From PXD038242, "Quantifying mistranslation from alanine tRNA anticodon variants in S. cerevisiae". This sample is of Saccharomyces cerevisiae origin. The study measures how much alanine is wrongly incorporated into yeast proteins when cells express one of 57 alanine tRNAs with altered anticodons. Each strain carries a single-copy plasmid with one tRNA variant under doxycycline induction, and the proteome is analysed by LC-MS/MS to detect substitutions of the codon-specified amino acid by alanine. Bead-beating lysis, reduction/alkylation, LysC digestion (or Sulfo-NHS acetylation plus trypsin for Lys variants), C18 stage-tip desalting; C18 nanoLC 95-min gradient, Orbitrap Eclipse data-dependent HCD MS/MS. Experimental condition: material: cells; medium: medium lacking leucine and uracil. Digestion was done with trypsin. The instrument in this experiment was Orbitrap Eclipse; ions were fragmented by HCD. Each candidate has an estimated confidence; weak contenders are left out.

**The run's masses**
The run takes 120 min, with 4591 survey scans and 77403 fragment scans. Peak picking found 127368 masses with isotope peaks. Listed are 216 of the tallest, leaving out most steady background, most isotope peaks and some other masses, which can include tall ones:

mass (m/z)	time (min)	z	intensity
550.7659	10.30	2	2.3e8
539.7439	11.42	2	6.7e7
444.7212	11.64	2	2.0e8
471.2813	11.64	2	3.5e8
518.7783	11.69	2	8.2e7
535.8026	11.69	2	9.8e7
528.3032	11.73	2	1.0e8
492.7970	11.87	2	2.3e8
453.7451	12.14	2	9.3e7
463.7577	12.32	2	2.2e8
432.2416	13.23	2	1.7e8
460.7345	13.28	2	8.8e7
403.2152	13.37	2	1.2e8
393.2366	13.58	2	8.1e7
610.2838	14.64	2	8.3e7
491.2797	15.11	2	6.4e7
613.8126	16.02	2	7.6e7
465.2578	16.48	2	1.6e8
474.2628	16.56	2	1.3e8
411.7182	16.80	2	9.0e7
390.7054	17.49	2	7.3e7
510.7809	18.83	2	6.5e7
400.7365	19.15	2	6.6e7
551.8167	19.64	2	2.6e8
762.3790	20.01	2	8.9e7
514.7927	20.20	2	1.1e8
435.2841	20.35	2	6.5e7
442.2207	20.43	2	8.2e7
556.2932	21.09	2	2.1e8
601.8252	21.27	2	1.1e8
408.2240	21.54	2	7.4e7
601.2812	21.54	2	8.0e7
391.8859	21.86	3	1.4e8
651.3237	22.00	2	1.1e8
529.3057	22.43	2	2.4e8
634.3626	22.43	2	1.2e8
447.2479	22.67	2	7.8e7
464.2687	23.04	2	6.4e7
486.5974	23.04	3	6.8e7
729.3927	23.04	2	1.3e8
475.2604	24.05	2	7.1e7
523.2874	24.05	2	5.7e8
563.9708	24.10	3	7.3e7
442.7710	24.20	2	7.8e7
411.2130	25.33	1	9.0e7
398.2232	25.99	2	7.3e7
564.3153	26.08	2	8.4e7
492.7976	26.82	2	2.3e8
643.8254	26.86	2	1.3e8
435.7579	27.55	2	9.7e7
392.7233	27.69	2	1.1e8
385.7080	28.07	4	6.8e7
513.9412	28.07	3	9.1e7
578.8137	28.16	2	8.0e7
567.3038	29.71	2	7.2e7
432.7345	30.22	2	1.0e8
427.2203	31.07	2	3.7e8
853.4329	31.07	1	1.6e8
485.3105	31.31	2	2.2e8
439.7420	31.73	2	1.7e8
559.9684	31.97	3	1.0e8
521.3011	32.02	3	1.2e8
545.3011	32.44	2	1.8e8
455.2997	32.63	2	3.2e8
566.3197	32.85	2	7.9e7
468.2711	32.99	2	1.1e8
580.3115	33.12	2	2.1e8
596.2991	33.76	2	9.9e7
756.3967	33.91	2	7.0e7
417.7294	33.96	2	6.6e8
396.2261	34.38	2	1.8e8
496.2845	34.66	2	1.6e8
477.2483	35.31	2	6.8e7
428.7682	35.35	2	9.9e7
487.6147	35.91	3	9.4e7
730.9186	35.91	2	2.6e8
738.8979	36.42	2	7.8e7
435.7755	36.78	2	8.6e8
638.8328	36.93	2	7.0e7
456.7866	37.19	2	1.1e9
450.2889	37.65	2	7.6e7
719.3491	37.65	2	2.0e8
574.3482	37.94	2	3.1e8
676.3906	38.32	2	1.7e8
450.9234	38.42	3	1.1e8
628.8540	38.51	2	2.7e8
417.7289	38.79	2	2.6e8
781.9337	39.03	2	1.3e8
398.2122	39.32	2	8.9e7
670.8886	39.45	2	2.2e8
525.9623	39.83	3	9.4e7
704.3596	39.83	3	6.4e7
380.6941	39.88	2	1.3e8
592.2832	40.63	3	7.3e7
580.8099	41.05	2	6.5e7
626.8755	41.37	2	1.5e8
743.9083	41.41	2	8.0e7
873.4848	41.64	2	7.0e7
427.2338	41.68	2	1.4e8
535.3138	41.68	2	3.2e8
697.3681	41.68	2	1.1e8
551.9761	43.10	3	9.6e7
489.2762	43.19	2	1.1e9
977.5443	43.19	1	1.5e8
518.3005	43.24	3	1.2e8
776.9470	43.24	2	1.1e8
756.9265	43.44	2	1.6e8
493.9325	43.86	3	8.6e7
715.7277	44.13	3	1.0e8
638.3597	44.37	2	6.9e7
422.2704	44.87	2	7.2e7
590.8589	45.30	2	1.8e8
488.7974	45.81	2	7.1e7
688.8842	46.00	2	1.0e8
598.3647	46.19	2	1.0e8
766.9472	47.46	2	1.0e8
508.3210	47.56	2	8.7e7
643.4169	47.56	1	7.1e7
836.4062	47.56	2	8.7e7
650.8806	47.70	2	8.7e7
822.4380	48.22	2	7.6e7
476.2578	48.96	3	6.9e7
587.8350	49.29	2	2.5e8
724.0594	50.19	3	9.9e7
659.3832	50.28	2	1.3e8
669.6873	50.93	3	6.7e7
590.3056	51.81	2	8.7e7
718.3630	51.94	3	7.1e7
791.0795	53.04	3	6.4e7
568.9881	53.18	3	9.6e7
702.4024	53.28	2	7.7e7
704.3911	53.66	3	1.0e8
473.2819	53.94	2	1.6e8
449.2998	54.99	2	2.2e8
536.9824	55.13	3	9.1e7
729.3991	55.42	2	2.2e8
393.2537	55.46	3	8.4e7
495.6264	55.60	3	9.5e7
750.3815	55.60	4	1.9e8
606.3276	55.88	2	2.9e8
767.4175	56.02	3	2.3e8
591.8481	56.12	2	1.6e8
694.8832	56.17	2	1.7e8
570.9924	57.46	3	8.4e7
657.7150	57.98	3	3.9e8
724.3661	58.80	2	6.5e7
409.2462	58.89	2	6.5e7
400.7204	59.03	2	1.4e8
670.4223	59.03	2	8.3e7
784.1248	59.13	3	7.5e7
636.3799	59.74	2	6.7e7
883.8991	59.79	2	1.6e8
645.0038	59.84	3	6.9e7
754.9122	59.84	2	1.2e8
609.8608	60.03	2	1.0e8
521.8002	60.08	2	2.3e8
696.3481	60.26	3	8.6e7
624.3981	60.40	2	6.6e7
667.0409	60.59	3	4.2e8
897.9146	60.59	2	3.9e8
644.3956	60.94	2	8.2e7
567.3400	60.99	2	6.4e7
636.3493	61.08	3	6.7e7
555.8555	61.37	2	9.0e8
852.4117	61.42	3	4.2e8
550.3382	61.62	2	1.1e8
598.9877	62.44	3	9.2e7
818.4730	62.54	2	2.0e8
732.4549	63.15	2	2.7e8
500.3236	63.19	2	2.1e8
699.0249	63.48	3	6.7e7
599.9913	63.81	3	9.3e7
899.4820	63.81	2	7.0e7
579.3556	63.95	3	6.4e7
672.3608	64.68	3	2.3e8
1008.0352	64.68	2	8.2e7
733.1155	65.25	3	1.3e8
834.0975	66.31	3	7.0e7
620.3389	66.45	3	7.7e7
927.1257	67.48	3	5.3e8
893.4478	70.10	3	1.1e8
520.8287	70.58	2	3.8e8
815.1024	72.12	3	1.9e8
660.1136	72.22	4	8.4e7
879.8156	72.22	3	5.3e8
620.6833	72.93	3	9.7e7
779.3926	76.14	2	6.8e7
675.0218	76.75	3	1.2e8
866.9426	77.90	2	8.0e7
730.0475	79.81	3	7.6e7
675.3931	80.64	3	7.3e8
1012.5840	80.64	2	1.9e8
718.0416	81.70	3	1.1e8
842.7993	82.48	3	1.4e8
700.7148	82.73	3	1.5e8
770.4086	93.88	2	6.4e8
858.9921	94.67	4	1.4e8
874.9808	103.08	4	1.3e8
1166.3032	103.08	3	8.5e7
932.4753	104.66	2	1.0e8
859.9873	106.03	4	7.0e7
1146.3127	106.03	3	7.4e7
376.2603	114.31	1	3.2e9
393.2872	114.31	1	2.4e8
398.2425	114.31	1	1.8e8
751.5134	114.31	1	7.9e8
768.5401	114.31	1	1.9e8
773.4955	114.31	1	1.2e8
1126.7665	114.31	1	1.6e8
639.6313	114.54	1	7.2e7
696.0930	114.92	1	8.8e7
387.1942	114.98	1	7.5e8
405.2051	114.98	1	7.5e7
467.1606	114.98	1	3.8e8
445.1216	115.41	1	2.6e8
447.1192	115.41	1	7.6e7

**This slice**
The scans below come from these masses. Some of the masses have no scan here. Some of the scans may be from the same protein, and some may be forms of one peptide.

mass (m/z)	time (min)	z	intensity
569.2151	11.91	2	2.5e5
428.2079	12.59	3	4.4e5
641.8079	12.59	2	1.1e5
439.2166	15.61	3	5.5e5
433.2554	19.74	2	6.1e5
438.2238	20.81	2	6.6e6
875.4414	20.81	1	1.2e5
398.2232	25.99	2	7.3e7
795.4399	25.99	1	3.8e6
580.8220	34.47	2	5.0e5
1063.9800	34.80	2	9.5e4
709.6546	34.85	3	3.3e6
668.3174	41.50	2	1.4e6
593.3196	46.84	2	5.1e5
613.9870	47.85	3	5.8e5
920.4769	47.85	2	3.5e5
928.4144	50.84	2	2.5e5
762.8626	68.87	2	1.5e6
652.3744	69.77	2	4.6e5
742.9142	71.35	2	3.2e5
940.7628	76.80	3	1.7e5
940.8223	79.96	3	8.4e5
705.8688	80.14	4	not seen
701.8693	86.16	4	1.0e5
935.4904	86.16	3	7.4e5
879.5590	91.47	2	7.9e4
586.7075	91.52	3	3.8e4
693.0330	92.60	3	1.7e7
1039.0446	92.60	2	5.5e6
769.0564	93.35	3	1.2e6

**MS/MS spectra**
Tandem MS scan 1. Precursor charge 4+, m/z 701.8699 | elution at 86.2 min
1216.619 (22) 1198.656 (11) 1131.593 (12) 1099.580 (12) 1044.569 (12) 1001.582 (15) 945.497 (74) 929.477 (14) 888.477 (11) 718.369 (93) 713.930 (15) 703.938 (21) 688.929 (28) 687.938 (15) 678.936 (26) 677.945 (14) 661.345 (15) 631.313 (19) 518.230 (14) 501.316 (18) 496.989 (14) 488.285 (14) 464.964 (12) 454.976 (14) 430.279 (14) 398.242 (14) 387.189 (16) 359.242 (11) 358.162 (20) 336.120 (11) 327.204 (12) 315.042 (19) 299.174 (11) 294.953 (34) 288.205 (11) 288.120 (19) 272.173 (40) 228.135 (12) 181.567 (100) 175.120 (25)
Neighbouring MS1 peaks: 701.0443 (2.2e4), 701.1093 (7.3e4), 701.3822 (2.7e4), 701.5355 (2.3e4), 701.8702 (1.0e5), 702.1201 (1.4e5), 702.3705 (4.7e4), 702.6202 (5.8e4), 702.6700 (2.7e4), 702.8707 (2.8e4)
Interpreted peaks: 718.369 -> y7, 945.497 -> y9, 175.120 -> y1, 1216.619 -> y12, 631.313 -> b6, 288.120 -> b3, 501.316 -> y5, 387.189 -> b4, 661.345 -> y6, 398.242 -> int(AGK(ac)V), 929.477 -> b9, 430.279 -> y4, 518.230 -> b5, 228.135 -> int(GK(ac)), 1099.580 -> b11, 1044.569 -> y10, 327.204 -> int(GK(ac)V), 336.120 -> int(YGD), 288.205 -> y2, 888.477 -> y8, 359.242 -> y3, 1198.656 -> b12, 299.174 -> int(AGK(ac))
Potential peptides:
1) ATDVMLAGK(ac)VAVVAGYGDVGK(ac)GC(cam)AAALR | very likely, 90%

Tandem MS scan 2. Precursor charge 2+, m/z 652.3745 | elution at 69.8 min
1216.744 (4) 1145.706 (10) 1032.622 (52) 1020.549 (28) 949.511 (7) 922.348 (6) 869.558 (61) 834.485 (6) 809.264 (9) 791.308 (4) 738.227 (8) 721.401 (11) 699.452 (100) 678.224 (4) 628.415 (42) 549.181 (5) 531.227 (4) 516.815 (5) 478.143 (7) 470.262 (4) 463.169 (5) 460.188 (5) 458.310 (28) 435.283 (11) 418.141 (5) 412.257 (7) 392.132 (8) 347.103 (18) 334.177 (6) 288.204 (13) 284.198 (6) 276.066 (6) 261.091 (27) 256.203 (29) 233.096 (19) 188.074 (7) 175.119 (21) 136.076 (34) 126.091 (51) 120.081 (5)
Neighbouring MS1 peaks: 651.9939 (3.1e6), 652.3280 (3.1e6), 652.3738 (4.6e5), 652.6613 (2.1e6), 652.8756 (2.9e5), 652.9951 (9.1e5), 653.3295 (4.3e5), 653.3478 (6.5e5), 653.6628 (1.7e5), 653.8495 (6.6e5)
Interpreted peaks: 126.091 -> imm K(ac)-NH3, 256.203 -> a2, 1020.549 -> y10, 175.119 -> y1, 721.401 -> y7, 949.511 -> y9, 284.198 -> b2, 834.485 -> y8, 120.081 -> imm F, 470.262 -> b4
Potential peptides:
1) K(ac)IADISLAAFGR | very likely, 85%

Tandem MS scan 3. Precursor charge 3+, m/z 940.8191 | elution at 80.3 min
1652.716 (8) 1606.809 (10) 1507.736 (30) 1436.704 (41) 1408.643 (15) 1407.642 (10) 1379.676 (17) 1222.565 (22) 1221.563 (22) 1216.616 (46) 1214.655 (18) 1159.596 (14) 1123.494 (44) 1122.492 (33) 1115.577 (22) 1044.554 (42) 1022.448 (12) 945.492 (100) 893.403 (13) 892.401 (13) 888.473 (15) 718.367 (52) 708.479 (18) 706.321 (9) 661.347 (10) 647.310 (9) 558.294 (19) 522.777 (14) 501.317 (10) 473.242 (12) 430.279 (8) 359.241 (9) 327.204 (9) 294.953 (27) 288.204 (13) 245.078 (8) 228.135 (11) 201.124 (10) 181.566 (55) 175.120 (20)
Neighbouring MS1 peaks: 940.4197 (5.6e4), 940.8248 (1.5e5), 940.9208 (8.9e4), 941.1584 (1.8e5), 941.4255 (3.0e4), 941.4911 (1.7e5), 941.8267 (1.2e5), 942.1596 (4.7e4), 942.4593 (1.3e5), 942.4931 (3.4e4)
Against scan 1, the neutral mass is about 15.98 Da heavier. Recurring here: scan 1's y3, y4, y5, y6, y7, y8, y9 and y12. Moved by the same mass: scan 1's b6 to 647.310, b11 to 1115.577, b12 to 1214.655.
Interpreted peaks: 945.492 -> y9, 718.367 -> y7, 1216.616 -> y12, 1044.554 -> b10, 1436.704 -> y14, 1507.736 -> y15, 1115.577 -> b11, 175.120 -> y1, 558.294 -> b11++, 1214.655 -> b12, 1379.676 -> y13, 888.473 -> y8, 522.777 -> b10++, 1159.596 -> y11, 288.204 -> y2, 473.242 -> b9++, 228.135 -> int(GK(ac)), 1606.809 -> y16, 501.317 -> y5, 661.347 -> y6, 327.204 -> int(GK(ac)V), 647.310 -> b6, 359.241 -> y3, 430.279 -> y4
Potential peptides:
1) ATDVM(ox)LAGK(ac)VAVVAGYGDVGK(ac)GC(cam)AAALR | very likely, 90%

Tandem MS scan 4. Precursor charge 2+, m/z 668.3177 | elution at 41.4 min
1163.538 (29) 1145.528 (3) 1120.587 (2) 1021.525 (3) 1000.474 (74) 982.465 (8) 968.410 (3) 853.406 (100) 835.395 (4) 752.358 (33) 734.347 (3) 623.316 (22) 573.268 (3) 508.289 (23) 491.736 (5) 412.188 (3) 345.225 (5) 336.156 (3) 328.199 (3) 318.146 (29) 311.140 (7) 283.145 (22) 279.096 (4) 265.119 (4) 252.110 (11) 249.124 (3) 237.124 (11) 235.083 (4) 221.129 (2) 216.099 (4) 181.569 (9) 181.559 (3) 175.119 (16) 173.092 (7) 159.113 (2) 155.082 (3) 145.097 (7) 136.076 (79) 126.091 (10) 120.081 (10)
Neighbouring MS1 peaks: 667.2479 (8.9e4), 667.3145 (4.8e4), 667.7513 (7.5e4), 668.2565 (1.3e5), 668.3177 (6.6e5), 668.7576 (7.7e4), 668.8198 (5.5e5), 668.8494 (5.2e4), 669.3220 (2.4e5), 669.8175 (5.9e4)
Interpreted peaks: -
Potential peptides: no reliable match

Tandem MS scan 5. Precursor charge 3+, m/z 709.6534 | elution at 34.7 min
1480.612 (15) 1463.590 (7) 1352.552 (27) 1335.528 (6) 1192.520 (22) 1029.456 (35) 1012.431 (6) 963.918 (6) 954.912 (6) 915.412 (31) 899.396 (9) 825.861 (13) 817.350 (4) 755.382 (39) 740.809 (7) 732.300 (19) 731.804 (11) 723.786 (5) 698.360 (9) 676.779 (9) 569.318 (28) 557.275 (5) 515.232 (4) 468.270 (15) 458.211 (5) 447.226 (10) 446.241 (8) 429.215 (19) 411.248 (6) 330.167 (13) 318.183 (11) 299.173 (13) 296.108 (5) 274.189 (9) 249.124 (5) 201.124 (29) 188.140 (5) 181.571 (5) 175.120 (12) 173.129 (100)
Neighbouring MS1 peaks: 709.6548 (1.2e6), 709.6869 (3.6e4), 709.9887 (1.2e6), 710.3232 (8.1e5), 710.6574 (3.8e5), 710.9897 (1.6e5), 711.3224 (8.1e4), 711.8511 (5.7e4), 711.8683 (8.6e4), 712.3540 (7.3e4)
Interpreted peaks: 173.129 -> a2, 755.382 -> y7, 1029.456 -> y9, 915.412 -> y8, 201.124 -> b2, 569.318 -> y5, 1352.552 -> y11, 1192.520 -> y10, 429.215 -> int(EFK(ac)-H2O), 732.300 -> y12-NH3++, 1480.612 -> y12, 468.270 -> y4, 825.861 -> y13++, 330.167 -> b3, 299.173 -> int(K(ac)Q), 175.120 -> y1, 318.183 -> int(FK(ac)), 731.804 -> y12-H2O++, 447.226 -> int(EFK(ac)), 698.360 -> y6, 676.779 -> y11++, 274.189 -> y2, 899.396 -> y14++, 446.241 -> int(FK(ac)Q), 740.809 -> y12++, 1463.590 -> y12-NH3, 411.248 -> y3, 1012.431 -> y9-NH3, 1335.528 -> y11-NH3, 963.918 -> y15++, 954.912 -> y15-H2O++, 458.211 -> y8++, 817.350 -> y13-NH3++, 515.232 -> y9++
Potential peptides:
1) TVEFK(ac)QC(cam)YNC(cam)GETGHVR | near certain, 99%

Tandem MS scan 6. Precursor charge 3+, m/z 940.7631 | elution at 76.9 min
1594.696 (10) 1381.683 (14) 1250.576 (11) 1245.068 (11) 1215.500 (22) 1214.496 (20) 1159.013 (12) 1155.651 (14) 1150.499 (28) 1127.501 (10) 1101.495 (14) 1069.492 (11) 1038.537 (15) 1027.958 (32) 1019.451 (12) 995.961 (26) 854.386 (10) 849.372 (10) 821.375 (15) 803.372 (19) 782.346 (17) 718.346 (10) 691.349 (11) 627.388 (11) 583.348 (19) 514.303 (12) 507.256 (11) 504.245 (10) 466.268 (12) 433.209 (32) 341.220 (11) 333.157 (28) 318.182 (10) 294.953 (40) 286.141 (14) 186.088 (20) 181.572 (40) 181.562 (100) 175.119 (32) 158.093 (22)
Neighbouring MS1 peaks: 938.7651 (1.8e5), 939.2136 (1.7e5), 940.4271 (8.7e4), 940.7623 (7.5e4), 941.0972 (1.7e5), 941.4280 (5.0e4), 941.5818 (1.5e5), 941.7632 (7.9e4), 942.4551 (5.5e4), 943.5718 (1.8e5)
Interpreted peaks: 1027.958 -> y18++, 175.119 -> y1, 433.209 -> int(FK(ac)D), 333.157 -> b3, 1150.499 -> y20-NH3++, 995.961 -> y18-CH4SO++, 158.093 -> a2, 1215.500 -> y10 M+1, 186.088 -> b2, 1214.496 -> y10, 782.346 -> y7, 1101.495 -> y19++, 1019.451 -> y9-CH4SO, 1159.013 -> y20++, 507.256 -> y5, 1069.492 -> y19-CH4SO++, 504.245 -> int(AFK(ac)D), 854.386 -> y15++, 1594.696 -> y14, 718.346 -> y7-CH4SO
Potential peptides:
1) NAFK(ac)DFPSYLSGHVMWDM(ox)QTGSSR as its M+1 isotope | very likely, 90%

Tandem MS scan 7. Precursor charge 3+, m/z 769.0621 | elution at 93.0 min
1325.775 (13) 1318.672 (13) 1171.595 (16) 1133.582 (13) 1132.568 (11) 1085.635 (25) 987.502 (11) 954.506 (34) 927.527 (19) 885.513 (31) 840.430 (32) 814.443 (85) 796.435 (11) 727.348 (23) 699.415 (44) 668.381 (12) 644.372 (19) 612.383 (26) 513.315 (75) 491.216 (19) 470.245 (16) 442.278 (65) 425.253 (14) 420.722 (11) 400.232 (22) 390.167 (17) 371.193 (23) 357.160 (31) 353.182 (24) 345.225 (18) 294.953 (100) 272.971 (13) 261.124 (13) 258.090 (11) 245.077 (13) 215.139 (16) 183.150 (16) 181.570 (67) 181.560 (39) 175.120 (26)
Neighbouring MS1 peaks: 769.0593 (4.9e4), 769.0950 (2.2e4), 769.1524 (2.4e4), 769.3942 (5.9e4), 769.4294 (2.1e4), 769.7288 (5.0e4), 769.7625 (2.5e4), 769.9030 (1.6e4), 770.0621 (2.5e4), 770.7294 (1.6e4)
Interpreted peaks: 814.443 -> y7, 513.315 -> y4, 442.278 -> y3, 699.415 -> y6, 840.430 -> b7, 357.160 -> int(PC(cam)V), 175.120 -> y1, 612.383 -> y5, 353.182 -> b3-H2O, 727.348 -> b6, 371.193 -> b3, 927.527 -> y8, 345.225 -> y2, 470.245 -> int(PC(cam)VI), 1171.595 -> y10, 425.253 -> y3-NH3, 245.077 -> int(DE), 1318.672 -> y11, 987.502 -> b8, 258.090 -> int(PC(cam)), 420.722 -> b7++, 796.435 -> y7-H2O
Potential peptides:
1) EAK(ac)PC(cam)VIFFDEIDSVAPK(ac)R | very likely, 90%

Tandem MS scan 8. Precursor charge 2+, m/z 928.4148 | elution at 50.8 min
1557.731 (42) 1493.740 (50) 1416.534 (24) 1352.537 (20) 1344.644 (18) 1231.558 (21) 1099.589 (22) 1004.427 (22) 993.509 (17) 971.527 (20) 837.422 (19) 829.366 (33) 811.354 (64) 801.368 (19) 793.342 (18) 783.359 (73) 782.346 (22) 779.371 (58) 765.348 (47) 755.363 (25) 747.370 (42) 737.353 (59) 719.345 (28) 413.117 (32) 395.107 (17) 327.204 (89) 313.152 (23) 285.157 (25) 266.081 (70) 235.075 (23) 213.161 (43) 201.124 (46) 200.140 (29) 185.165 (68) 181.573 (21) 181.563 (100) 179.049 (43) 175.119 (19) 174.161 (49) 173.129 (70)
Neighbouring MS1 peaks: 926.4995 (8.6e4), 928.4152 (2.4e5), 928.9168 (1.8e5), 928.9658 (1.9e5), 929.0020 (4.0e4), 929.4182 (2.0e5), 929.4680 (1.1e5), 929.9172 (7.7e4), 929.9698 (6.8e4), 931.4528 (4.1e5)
Interpreted peaks: 327.204 -> b3, 266.081 -> y2, 185.165 -> a2, 179.049 -> y1, 213.161 -> b2, 413.117 -> y3, 285.157 -> int(NLG), 1416.534 -> y13, 1352.537 -> y13-CH4SO, 1344.644 -> b13, 395.107 -> y3-H2O
Potential peptides:
1) LVNLGC(cam)ATGHSSFVM(ox)SC(cam) | very likely, 90%

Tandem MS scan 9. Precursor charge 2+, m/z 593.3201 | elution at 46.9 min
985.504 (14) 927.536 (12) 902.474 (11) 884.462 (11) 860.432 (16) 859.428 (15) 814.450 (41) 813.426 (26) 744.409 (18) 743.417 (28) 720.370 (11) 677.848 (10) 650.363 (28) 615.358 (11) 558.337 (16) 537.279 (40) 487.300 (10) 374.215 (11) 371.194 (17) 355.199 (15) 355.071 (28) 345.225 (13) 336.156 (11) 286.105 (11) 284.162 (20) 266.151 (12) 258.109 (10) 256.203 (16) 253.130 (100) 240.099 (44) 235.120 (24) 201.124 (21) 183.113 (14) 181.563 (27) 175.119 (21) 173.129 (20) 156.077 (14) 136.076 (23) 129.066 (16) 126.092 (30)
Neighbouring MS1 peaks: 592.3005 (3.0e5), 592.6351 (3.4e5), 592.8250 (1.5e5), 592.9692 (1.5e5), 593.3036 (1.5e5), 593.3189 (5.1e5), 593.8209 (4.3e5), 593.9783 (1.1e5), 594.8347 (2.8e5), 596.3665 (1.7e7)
Interpreted peaks: 253.130 -> y2, 537.279 -> y5, 650.363 -> y6, 813.426 -> y7, 235.120 -> y2-H2O, 136.076 -> imm Y, 201.124 -> b2, 173.129 -> a2, 284.162 -> b3-H2O, 355.199 -> b4-H2O, 183.113 -> b2-H2O, 985.504 -> y9, 156.077 -> y1, 884.462 -> y8, 336.156 -> int(TAY)
Potential peptides:
1) VTTAYIGNIPH | near certain, 99%

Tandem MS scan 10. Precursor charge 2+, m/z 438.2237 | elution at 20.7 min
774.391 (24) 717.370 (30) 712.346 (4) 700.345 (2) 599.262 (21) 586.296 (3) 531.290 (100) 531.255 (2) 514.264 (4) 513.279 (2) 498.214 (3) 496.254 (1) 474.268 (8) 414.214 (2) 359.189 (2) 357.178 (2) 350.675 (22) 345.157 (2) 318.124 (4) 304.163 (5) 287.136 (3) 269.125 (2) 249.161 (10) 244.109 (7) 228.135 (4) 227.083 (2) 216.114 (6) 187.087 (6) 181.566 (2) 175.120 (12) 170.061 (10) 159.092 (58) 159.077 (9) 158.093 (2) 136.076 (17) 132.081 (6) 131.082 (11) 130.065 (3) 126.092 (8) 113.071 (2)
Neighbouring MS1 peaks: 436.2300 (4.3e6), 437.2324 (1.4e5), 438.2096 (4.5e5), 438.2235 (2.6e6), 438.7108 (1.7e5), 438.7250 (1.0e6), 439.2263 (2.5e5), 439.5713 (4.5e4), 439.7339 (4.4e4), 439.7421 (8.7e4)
Interpreted peaks: 531.290 -> y4, 159.092 -> imm W, 717.370 -> y5, 774.391 -> y6, 350.675 -> y5-NH3++, 175.120 -> y1, 131.082 -> a2, 159.077 -> b2, 474.268 -> y3, 126.092 -> imm K(ac)-NH3, 244.109 -> int(GW), 216.114 -> int(GW-CO), 304.163 -> y2, 228.135 -> int(GK(ac)), 514.264 -> y4-NH3, 287.136 -> y2-NH3, 359.189 -> y5++, 700.345 -> y5-NH3, 513.279 -> y4-H2O, 414.214 -> int(WGK(ac)), 357.178 -> int(GK(ac)E), 345.157 -> b3, 158.093 -> y1-NH3
Potential peptides:
1) TGWGK(ac)ER | near certain, 99%

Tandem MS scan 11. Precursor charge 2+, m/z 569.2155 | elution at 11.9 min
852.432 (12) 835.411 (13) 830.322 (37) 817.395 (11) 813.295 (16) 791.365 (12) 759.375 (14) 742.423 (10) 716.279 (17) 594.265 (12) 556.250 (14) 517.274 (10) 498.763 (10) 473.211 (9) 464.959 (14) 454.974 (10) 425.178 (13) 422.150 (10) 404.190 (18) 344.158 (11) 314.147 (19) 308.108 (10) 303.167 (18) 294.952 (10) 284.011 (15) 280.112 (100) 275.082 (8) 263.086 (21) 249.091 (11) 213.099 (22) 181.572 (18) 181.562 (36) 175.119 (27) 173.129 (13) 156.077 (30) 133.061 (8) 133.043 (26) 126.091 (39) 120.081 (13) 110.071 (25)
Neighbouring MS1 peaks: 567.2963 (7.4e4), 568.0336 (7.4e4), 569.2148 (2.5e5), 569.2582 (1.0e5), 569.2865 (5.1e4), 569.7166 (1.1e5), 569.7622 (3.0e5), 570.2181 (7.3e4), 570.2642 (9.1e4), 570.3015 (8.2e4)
Interpreted peaks: 280.112 -> a2, 830.322 -> y7, 156.077 -> y1, 133.043 -> a1, 110.071 -> imm H, 213.099 -> y2, 314.147 -> y3, 716.279 -> y6, 813.295 -> y7-NH3, 556.250 -> y5, 425.178 -> y4-NH3, 120.081 -> imm F, 344.158 -> int(NQT), 308.108 -> b2, 422.150 -> b3, 275.082 -> int(NC(cam))
Potential peptides:
1) C(cam)FNC(cam)NQTGH | near certain, 99%

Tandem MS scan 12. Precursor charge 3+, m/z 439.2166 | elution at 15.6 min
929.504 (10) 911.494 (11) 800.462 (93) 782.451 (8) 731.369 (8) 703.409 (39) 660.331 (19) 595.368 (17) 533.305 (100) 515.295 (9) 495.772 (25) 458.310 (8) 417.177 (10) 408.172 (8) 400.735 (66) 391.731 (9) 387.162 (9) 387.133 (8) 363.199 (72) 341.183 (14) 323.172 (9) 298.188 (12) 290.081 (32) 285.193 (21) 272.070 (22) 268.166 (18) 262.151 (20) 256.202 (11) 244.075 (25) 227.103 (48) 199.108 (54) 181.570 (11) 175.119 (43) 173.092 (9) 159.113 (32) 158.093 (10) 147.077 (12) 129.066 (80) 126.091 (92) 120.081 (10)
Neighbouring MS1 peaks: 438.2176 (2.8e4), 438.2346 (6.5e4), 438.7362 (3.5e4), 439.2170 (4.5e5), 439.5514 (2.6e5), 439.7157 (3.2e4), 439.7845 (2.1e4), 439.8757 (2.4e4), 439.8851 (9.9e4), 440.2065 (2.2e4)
Interpreted peaks: 533.305 -> y4, 800.462 -> y6, 126.091 -> imm K(ac)-NH3, 363.199 -> y3, 400.735 -> y6++, 199.108 -> int(PE-CO), 227.103 -> int(PE), 175.119 -> y1, 703.409 -> y5, 290.081 -> b2, 272.070 -> b2-H2O, 262.151 -> y2, 268.166 -> int(PK(ac)), 911.494 -> y7-H2O, 929.504 -> y7, 158.093 -> y1-NH3, 515.295 -> y4-H2O, 391.731 -> y6-H2O++, 782.451 -> y6-H2O, 387.133 -> b3
Potential peptides:
1) EC(cam)PEPK(ac)K(ac)TSR | very likely, 90%

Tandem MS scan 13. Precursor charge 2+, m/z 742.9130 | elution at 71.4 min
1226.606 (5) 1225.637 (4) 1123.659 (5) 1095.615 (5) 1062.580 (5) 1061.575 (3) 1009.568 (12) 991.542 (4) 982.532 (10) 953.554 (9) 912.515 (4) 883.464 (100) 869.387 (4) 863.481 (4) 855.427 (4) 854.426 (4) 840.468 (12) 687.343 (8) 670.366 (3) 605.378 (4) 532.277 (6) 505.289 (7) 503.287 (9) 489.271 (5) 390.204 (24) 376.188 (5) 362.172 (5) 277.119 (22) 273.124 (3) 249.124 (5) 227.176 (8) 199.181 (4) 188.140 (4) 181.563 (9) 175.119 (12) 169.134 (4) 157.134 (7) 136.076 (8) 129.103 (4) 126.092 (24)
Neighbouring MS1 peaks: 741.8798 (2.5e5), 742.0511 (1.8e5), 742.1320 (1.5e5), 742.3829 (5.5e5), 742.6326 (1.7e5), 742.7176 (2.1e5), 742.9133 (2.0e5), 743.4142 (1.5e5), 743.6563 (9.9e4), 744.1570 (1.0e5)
Interpreted peaks: 883.464 -> y8, 390.204 -> b3, 277.119 -> b2, 175.119 -> y1, 982.532 -> y9, 503.287 -> b4, 227.176 -> int(IL), 687.343 -> y6, 1095.615 -> y10, 249.124 -> a2, 199.181 -> int(IL-CO)
Potential peptides:
1) FEILVPVPSEAQR | very likely, 95%

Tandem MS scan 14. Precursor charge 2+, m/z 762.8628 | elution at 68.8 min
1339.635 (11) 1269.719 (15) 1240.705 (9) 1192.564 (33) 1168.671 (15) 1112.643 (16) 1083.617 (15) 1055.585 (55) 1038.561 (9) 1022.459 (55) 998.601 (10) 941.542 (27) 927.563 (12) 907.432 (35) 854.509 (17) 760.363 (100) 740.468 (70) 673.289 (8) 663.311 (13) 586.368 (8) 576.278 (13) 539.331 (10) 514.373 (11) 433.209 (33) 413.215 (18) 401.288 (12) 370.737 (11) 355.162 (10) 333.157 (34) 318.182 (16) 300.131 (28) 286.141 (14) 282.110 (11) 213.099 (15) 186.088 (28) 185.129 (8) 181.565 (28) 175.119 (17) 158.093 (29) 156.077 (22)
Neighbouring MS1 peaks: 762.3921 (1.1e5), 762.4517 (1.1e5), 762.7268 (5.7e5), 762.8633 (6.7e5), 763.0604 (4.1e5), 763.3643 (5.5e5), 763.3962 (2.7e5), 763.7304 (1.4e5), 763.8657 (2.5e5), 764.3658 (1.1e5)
Interpreted peaks: 760.363 -> y7, 1022.459 -> y9, 907.432 -> y8, 333.157 -> b3, 1192.564 -> y10, 433.209 -> int(FK(ac)D), 158.093 -> a2, 300.131 -> y3, 186.088 -> b2, 156.077 -> y1, 413.215 -> y4, 318.182 -> int(FK(ac)), 213.099 -> y2, 286.141 -> int(K(ac)D), 576.278 -> y5, 663.311 -> y6, 1339.635 -> y11
Potential peptides:
1) NAFK(ac)DFPSYLSGH | near certain, 99%

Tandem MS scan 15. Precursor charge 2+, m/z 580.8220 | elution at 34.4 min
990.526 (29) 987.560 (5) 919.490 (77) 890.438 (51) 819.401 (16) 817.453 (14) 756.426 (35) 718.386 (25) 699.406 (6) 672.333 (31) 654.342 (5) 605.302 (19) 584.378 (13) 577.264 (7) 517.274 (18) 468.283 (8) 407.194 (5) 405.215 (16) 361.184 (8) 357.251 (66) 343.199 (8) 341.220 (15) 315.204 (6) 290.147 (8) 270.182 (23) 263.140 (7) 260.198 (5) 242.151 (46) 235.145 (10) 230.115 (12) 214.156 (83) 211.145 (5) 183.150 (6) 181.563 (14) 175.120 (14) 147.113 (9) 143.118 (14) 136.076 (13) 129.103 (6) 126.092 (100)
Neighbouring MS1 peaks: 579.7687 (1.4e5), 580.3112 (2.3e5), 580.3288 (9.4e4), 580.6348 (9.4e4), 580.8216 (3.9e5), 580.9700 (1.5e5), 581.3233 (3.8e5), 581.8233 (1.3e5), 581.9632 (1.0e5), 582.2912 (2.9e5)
Interpreted peaks: 126.092 -> imm K(ac)-NH3, 214.156 -> a2, 919.490 -> y8, 357.251 -> y3, 242.151 -> b2, 756.426 -> y7, 990.526 -> y9, 405.215 -> b3, 143.118 -> a1, 136.076 -> imm Y, 584.378 -> y5, 147.113 -> y1, 468.283 -> y4-NH3, 577.264 -> b5, 183.150 -> int(PL-CO), 129.103 -> y1-H2O, 699.406 -> y6, 260.198 -> y2, 211.145 -> int(PL)
Potential peptides:
1) K(ac)AYGDVQPLK | near certain, 99%

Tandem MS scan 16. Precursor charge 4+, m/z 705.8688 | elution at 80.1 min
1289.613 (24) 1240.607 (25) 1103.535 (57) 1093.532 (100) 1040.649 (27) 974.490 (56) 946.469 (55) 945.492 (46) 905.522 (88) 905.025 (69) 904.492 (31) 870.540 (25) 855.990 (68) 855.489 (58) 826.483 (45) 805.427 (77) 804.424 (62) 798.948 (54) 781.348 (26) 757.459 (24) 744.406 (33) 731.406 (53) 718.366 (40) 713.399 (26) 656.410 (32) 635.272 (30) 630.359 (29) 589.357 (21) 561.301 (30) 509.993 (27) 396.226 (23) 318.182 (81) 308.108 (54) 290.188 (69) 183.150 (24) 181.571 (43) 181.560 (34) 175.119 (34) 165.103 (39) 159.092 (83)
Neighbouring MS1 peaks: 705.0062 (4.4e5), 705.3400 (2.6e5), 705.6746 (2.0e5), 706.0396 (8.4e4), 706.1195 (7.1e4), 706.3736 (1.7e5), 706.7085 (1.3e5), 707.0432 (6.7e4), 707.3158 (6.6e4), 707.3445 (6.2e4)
Interpreted peaks: 945.492 -> y9, 718.366 -> y7, 175.119 -> y1
Potential peptides:
1) ATDVM(ox)LAGK(ac)VAVVAGYGDVGK(ac)GC(cam)AAALR | long shot, 30%

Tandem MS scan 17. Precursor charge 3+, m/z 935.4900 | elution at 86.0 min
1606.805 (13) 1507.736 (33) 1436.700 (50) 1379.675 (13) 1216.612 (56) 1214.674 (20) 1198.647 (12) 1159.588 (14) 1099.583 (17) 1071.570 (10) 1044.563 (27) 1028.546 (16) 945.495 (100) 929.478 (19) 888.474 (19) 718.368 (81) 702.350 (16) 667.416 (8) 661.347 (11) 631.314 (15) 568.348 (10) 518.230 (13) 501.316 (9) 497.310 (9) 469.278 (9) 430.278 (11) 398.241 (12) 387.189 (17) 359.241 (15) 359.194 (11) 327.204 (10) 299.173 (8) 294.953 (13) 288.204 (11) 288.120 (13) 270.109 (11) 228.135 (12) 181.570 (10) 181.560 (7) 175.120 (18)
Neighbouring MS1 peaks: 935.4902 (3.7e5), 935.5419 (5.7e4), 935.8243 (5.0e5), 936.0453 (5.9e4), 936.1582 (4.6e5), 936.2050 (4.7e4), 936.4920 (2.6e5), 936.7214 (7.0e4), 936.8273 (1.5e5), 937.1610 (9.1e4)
The same neutral mass as scan 1, in a different charge state and at about the same time. Recurring here: scan 1's y4, y5, y6, y7, y8, y9, y10 and y12.
Interpreted peaks: 945.495 -> y9, 718.368 -> y7, 1216.612 -> y12, 1436.700 -> y14, 1507.736 -> y15, 1044.563 -> y10, 888.474 -> y8, 929.478 -> b9, 175.120 -> y1, 1099.583 -> b11, 387.189 -> b4, 1028.546 -> b10, 702.350 -> b7, 359.241 -> y3, 631.314 -> b6, 1159.588 -> y11, 1379.675 -> y13, 1606.805 -> y16, 518.230 -> b5, 288.120 -> b3, 398.241 -> int(AGK(ac)V), 1198.647 -> b12, 228.135 -> int(GK(ac)), 430.278 -> y4, 288.204 -> y2, 661.347 -> y6, 359.194 -> a4, 270.109 -> b3-H2O, 327.204 -> int(GK(ac)V), 501.316 -> y5, 299.173 -> int(AGK(ac))
Potential peptides:
1) ATDVMLAGK(ac)VAVVAGYGDVGK(ac)GC(cam)AAALR | very likely, 90%

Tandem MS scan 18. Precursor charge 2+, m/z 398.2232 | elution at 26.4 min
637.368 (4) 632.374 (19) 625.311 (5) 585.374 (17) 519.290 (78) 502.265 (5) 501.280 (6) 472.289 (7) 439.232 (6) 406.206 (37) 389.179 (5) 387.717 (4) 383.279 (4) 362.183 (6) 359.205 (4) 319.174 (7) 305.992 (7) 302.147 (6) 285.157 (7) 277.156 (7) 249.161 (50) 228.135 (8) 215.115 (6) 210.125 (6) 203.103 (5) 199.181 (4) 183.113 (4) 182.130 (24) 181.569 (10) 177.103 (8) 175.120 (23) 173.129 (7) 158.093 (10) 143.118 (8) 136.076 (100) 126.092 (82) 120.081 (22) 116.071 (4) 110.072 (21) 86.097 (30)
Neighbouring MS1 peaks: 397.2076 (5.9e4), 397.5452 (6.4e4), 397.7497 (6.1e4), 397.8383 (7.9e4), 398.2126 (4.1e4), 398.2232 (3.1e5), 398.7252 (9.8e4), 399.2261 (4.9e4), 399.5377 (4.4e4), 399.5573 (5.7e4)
Interpreted peaks: 136.076 -> imm Y, 519.290 -> y5, 249.161 -> a2, 406.206 -> y4, 86.097 -> imm L/I, 175.120 -> y1, 632.374 -> y6, 158.093 -> y1-NH3, 277.156 -> b2, 319.174 -> y3, 302.147 -> y3-NH3, 215.115 -> y2-NH3, 501.280 -> y5-H2O, 389.179 -> y4-NH3, 502.265 -> y5-NH3
Potential peptides:
1) YLLSSGR | near certain, 98%

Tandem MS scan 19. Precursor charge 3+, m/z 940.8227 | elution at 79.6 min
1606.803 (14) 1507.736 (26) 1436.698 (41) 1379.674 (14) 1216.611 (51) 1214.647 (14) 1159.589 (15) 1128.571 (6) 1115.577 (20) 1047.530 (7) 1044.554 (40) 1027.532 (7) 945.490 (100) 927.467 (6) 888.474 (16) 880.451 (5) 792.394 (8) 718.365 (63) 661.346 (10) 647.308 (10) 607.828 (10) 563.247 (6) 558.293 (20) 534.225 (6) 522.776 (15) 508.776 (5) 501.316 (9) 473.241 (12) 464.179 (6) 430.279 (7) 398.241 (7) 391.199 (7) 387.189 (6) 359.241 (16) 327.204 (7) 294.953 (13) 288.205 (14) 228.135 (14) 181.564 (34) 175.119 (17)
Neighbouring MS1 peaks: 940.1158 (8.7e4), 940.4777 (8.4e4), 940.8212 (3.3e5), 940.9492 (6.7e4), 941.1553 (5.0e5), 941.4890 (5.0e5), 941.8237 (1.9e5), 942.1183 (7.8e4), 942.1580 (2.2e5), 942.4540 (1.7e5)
Same precursor as scan 3. Shared peaks include that scan's y8, y9, y11, y12, y13, y14, y15 and y16.
Interpreted peaks: 945.490 -> y9, 718.365 -> y7, 1216.611 -> y12, 1436.698 -> y14, 1507.736 -> y15, 558.293 -> b11++, 1115.577 -> b11, 175.119 -> y1, 359.241 -> y3, 888.474 -> y8, 1159.589 -> y11, 522.776 -> b10++, 1214.647 -> b12, 1606.803 -> y16, 228.135 -> int(GK(ac)), 288.205 -> y2, 1379.674 -> y13, 473.241 -> b9++, 647.308 -> b6, 661.346 -> y6, 607.828 -> b12++, 501.316 -> y5, 430.279 -> y4, 398.241 -> int(AGK(ac)V), 327.204 -> int(GK(ac)V), 391.199 -> int(VAGY), 534.225 -> b5, 927.467 -> b9-H2O, 387.189 -> b4, 880.451 -> y18-NH3++
Potential peptides:
1) ATDVM(ox)LAGK(ac)VAVVAGYGDVGK(ac)GC(cam)AAALR | very likely, 90%

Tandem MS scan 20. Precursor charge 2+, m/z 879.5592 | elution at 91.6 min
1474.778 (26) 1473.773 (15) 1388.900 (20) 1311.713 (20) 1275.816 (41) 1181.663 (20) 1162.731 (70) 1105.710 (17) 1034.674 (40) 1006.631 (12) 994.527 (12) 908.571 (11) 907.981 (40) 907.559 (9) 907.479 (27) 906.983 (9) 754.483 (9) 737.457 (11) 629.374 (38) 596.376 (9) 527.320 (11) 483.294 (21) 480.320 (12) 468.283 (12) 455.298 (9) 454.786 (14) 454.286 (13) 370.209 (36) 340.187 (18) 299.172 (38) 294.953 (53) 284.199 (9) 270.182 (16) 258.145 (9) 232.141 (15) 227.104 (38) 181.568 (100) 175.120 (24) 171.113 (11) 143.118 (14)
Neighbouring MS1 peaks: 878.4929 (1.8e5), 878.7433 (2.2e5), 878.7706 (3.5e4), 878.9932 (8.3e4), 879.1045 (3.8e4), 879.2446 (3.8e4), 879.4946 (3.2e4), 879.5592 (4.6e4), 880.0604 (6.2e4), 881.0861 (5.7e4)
Interpreted peaks: 1162.731 -> y12, 1275.816 -> y13, 1034.674 -> y10, 299.172 -> b3, 370.209 -> b4, 175.120 -> y1, 483.294 -> b5, 1388.900 -> y14, 1105.710 -> y11, 143.118 -> imm K(ac), 596.376 -> b6, 284.199 -> int(IIG), 455.298 -> a5
Potential peptides:
1) AGK(ac)AIIGAPLLLGGPVLR | very likely, 90%

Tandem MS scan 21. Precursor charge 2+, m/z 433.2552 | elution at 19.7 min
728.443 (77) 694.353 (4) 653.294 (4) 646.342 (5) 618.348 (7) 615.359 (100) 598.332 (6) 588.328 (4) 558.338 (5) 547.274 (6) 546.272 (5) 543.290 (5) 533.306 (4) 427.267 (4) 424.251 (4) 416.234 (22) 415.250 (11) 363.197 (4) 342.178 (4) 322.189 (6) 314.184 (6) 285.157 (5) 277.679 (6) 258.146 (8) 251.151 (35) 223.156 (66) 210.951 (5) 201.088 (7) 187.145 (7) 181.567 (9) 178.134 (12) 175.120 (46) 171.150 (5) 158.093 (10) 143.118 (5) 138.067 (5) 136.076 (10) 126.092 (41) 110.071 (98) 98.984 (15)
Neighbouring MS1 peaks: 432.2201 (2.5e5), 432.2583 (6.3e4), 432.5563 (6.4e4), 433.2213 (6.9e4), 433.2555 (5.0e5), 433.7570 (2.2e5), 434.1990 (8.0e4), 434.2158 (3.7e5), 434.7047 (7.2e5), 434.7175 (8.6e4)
Interpreted peaks: 615.359 -> y6, 110.071 -> imm H, 728.443 -> y7, 223.156 -> a2, 175.120 -> y1, 251.151 -> b2, 158.093 -> y1-NH3, 314.184 -> y3-NH3, 598.332 -> y6-NH3, 558.338 -> y5, 285.157 -> int(LGN), 427.267 -> y4-NH3, 424.251 -> prec-H2O++, 342.178 -> int(GNLG)
Potential peptides:
1) HLGNLGVR | near certain, 98%

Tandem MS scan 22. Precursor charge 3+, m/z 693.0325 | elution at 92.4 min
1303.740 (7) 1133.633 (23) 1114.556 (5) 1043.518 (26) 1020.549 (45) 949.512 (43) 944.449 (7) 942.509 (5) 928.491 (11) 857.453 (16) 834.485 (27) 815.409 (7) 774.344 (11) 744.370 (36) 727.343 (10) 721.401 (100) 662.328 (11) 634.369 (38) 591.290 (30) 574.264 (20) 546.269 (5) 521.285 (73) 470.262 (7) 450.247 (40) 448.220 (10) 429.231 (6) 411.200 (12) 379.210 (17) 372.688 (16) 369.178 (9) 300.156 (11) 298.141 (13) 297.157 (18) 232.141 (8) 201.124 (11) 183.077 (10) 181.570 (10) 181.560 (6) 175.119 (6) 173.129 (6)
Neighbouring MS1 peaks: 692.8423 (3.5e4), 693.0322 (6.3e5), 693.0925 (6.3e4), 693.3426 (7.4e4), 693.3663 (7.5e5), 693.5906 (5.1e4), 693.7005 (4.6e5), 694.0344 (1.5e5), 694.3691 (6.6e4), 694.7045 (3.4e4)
Compared with scan 2, the neutral mass is about 773.34 Da heavier. Shared peaks include scan 2's y1, y7, y8, y9 and y10.
Interpreted peaks: 721.401 -> y7, 521.285 -> y5, 1020.549 -> y10, 949.512 -> y9, 450.247 -> y4, 634.369 -> y6, 744.370 -> int(PAQNYK(ac)), 834.485 -> y8, 1133.633 -> y11, 574.264 -> int(PAQNY), 297.157 -> int(PAQ), 379.210 -> y3, 298.141 -> b3, 411.200 -> int(PAQN), 300.156 -> int(IAD), 774.344 -> b7, 201.124 -> int(IS), 448.220 -> int(NYK(ac)), 183.077 -> b2-H2O, 369.178 -> b4, 232.141 -> y2, 1303.740 -> y12, 944.449 -> b8, 470.262 -> int(K(ac)IAD), 175.119 -> y1, 173.129 -> int(IS-CO)
Potential peptides:
1) (ac)-SAPAQNYK(ac)IADISLAAFGR | near certain, 99%

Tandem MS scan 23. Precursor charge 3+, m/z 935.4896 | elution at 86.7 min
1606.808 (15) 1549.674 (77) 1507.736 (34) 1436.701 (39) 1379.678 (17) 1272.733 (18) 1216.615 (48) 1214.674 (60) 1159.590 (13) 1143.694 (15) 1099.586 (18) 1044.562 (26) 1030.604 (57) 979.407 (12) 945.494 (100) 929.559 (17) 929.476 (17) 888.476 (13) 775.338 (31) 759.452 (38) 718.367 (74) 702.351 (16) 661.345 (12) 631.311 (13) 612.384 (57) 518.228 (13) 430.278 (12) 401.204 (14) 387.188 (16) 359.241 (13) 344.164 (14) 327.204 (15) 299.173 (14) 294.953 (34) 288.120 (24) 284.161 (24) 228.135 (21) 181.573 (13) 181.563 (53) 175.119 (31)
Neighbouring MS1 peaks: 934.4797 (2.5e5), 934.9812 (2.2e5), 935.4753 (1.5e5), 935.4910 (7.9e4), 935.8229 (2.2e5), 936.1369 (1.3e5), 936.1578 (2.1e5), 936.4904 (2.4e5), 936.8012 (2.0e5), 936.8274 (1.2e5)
The same precursor as scan 17. The peaks in common include that scan's y9, y10, y11, y12, y13, y14, y15 and y16.
Interpreted peaks: 945.494 -> y9, 718.367 -> y7, 1216.615 -> y12, 1436.701 -> y14, 1507.736 -> y15, 175.119 -> y1, 1044.562 -> y10, 288.120 -> b3, 228.135 -> int(GK(ac)), 1099.586 -> b11, 1379.678 -> y13, 929.476 -> b9, 387.188 -> b4, 702.351 -> b7, 1606.808 -> y16, 327.204 -> int(GK(ac)V), 299.173 -> int(AGK(ac)), 1159.590 -> y11, 518.228 -> b5, 359.241 -> y3, 631.311 -> b6, 888.476 -> y8, 661.345 -> y6, 430.278 -> y4
Potential peptides:
1) ATDVMLAGK(ac)VAVVAGYGDVGK(ac)GC(cam)AAALR | very likely, 90%

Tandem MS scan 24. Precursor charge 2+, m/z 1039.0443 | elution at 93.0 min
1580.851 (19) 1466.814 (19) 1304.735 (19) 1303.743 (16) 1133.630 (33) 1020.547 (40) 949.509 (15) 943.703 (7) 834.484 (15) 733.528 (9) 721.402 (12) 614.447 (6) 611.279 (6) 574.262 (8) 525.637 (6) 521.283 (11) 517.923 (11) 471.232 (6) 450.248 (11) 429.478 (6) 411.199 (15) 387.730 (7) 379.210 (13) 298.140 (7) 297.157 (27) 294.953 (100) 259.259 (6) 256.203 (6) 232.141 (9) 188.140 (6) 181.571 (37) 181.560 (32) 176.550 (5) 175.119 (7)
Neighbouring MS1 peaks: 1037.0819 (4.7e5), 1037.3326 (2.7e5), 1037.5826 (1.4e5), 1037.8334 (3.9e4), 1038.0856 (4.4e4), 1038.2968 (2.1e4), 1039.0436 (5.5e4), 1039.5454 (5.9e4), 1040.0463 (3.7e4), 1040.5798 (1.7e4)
Same neutral mass as scan 22, in a different charge state. Recurring here: that scan's y4, y5, y7, y8, y9, y10, y11 and y12.
Interpreted peaks: 1020.547 -> y10, 1133.630 -> y11, 297.157 -> int(PAQ), 1580.851 -> y14, 1304.735 -> y12 M+1, 1466.814 -> y13, 1303.743 -> y12, 949.509 -> y9, 411.199 -> int(PAQN), 834.484 -> y8, 379.210 -> y3, 721.402 -> y7, 450.248 -> y4, 521.283 -> y5, 232.141 -> y2, 574.262 -> int(PAQNY), 175.119 -> y1, 298.140 -> b3, 611.279 -> b6
Potential peptides:
1) (ac)-SAPAQNYK(ac)IADISLAAFGR | near certain, 99%

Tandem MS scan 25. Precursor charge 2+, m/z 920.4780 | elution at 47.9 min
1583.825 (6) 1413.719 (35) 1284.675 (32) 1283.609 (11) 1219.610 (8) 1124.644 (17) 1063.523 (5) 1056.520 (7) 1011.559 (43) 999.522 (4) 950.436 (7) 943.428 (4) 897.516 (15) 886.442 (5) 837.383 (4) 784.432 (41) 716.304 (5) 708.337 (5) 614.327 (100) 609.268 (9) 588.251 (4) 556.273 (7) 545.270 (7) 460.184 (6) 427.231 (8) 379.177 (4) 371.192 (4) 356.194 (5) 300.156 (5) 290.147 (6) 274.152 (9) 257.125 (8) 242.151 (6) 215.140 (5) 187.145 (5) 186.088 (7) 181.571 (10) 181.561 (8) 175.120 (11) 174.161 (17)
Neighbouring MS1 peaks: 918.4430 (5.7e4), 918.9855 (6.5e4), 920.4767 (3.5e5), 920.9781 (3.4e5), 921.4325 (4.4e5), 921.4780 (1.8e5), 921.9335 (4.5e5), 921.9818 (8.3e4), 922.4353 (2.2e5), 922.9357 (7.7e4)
Interpreted peaks: 614.327 -> y5, 1011.559 -> y8, 784.432 -> y6, 1413.719 -> y11, 1284.675 -> y10, 1124.644 -> y9, 897.516 -> y7, 175.120 -> y1, 257.125 -> b3, 427.231 -> b4, 556.273 -> b5, 1056.520 -> b9, 186.088 -> b2, 242.151 -> int(AK(ac)), 1583.825 -> y12, 290.147 -> y2, 460.184 -> int(K(ac)EC(cam)), 716.304 -> b6, 356.194 -> int(NAK(ac)), 300.156 -> int(K(ac)E), 371.192 -> int(AK(ac)E), 943.428 -> b8
Potential peptides:
1) ANAK(ac)EC(cam)INIK(ac)PQVDR | very likely, 90%

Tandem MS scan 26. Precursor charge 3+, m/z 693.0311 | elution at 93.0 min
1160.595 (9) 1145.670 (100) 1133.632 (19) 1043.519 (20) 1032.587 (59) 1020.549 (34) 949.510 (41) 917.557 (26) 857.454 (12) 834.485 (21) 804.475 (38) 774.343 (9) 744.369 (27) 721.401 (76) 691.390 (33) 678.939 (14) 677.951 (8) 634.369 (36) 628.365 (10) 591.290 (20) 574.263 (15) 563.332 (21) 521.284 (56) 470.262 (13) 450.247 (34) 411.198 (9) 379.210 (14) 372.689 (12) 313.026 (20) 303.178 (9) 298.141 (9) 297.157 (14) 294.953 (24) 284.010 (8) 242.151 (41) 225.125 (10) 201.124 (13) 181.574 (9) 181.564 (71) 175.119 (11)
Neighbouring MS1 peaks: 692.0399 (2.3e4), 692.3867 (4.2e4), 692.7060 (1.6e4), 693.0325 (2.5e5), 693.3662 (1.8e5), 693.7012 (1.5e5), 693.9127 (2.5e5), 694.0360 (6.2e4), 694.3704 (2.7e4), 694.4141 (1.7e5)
Same neutral mass as scan 24, in a different charge state and at about the same time. The peaks in common include scan 24's y3, y4, y5, y7, y8, y9, y10 and y11.
Interpreted peaks: 721.401 -> y7, 521.284 -> y5, 949.510 -> y9, 634.369 -> y6, 1020.549 -> y10, 450.247 -> y4, 744.369 -> int(PAQNYK(ac)), 834.485 -> y8, 1133.632 -> y11, 574.263 -> int(PAQNY), 297.157 -> int(PAQ), 379.210 -> y3, 175.119 -> y1, 411.198 -> int(PAQN), 774.343 -> b7, 298.141 -> b3
Potential peptides:
1) (ac)-SAPAQNYK(ac)IADISLAAFGR | near certain, 99%
Likely interfering peptide: LQLDLLQFIQR, charge 2, m/z 693.91; its peaks: 242.151 -> b2, 303.178 -> y2, 470.262 -> b4, 563.332 -> y4, 691.390 -> y5, 804.475 -> y6, 917.557 -> y7, 1032.587 -> y8, 1145.670 -> y9

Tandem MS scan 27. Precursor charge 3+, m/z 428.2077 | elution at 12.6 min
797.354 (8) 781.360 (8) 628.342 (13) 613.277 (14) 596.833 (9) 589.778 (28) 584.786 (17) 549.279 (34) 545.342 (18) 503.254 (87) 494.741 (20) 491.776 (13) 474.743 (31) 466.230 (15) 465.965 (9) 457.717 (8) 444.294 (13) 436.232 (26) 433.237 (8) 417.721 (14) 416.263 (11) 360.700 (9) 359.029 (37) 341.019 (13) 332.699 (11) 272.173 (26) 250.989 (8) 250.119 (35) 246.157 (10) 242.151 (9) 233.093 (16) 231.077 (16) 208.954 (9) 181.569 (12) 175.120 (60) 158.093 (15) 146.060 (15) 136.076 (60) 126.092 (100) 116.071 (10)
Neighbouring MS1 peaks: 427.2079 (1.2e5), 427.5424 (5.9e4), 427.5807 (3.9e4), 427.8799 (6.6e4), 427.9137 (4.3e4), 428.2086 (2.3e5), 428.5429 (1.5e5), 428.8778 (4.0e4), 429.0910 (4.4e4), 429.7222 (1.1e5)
Interpreted peaks: 503.254 -> y9++, 136.076 -> imm Y, 175.120 -> y1, 250.119 -> a2, 474.743 -> y8++, 436.232 -> y4, 494.741 -> y9-NH3++, 584.786 -> y10++, 466.230 -> y8-NH3++, 158.093 -> y1-NH3, 417.721 -> y7++, 360.700 -> y6++
Potential peptides:
1) NYGNNNR(me)GGFR | very likely, 85%

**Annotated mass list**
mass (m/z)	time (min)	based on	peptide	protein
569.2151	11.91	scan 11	C(cam)FNC(cam)NQTGH	GIS2
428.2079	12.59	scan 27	NYGNNNR(me)GGFR	PUB1
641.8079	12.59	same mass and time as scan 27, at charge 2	NYGNNNR(me)GGFR	PUB1
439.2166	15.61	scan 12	EC(cam)PEPK(ac)K(ac)TSR	GIS2
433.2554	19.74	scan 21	HLGNLGVR	SAH1
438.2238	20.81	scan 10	TGWGK(ac)ER	PUB1
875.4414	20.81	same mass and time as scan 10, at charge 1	TGWGK(ac)ER	PUB1
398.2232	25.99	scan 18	YLLSSGR	SAH1
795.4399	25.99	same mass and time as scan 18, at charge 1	YLLSSGR	SAH1
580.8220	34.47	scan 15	K(ac)AYGDVQPLK	SAH1
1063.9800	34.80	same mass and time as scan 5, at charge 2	TVEFK(ac)QC(cam)YNC(cam)GETGHVR	GIS2
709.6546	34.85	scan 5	TVEFK(ac)QC(cam)YNC(cam)GETGHVR	GIS2
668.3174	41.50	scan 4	unknown	-
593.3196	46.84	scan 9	VTTAYIGNIPH	PUB1
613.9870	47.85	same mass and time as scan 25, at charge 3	ANAK(ac)EC(cam)INIK(ac)PQVDR	SAH1
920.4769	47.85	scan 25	ANAK(ac)EC(cam)INIK(ac)PQVDR	SAH1
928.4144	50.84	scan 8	LVNLGC(cam)ATGHSSFVM(ox)SC(cam)	SAH1
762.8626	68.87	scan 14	NAFK(ac)DFPSYLSGH	PUB1
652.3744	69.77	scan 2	K(ac)IADISLAAFGR	SAH1
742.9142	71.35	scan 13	FEILVPVPSEAQR	PEX6
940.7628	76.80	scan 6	NAFK(ac)DFPSYLSGHVMWDM(ox)QTGSSR as its M+1 isotope	PUB1
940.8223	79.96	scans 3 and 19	ATDVM(ox)LAGK(ac)VAVVAGYGDVGK(ac)GC(cam)AAALR	SAH1
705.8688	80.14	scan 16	ATDVM(ox)LAGK(ac)VAVVAGYGDVGK(ac)GC(cam)AAALR (only a guess)	SAH1, if the peptide is right
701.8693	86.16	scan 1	ATDVMLAGK(ac)VAVVAGYGDVGK(ac)GC(cam)AAALR	SAH1
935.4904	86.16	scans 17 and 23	ATDVMLAGK(ac)VAVVAGYGDVGK(ac)GC(cam)AAALR	SAH1
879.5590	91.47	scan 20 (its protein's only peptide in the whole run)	AGK(ac)AIIGAPLLLGGPVLR	PAC11 (rests on one peptide)
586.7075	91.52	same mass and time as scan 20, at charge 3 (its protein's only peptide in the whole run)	AGK(ac)AIIGAPLLLGGPVLR	PAC11 (rests on one peptide)
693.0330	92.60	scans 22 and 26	(ac)-SAPAQNYK(ac)IADISLAAFGR	SAH1
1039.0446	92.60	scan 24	(ac)-SAPAQNYK(ac)IADISLAAFGR	SAH1
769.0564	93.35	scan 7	EAK(ac)PC(cam)VIFFDEIDSVAPK(ac)R	PEX6

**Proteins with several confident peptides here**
- Scans 1, 2, 3, 8, 15, 17, 18, 19, 21, 22, 23, 24, 25 and 26: 8 peptides of Adenosylhomocysteinase (SAH1, P39954). These scans cover residues 2-20, 38-47, 209-236, 316-337, 347-363 and 415-422 of its 449 residues. Scan 16 may belong here too.
- Scans 5, 11 and 12: 3 peptides of Zinc finger protein GIS2 (GIS2, P53849). These scans cover residues 43-59, 67-75 and 79-88 of its 153 residues.
- Scans 6, 9, 10, 14 and 27: 5 peptides of Nuclear and cytoplasmic polyadenylated RNA-binding protein PUB1 (PUB1, P32588). These scans cover residues 180-203, 254-264, 340-350 and 408-414 of its 453 residues.
- Scans 7 and 13: 2 peptides of Peroxisomal ATPase PEX6 (PEX6, P33760). These scans cover residues 612-624 and 822-840 of its 1030 residues.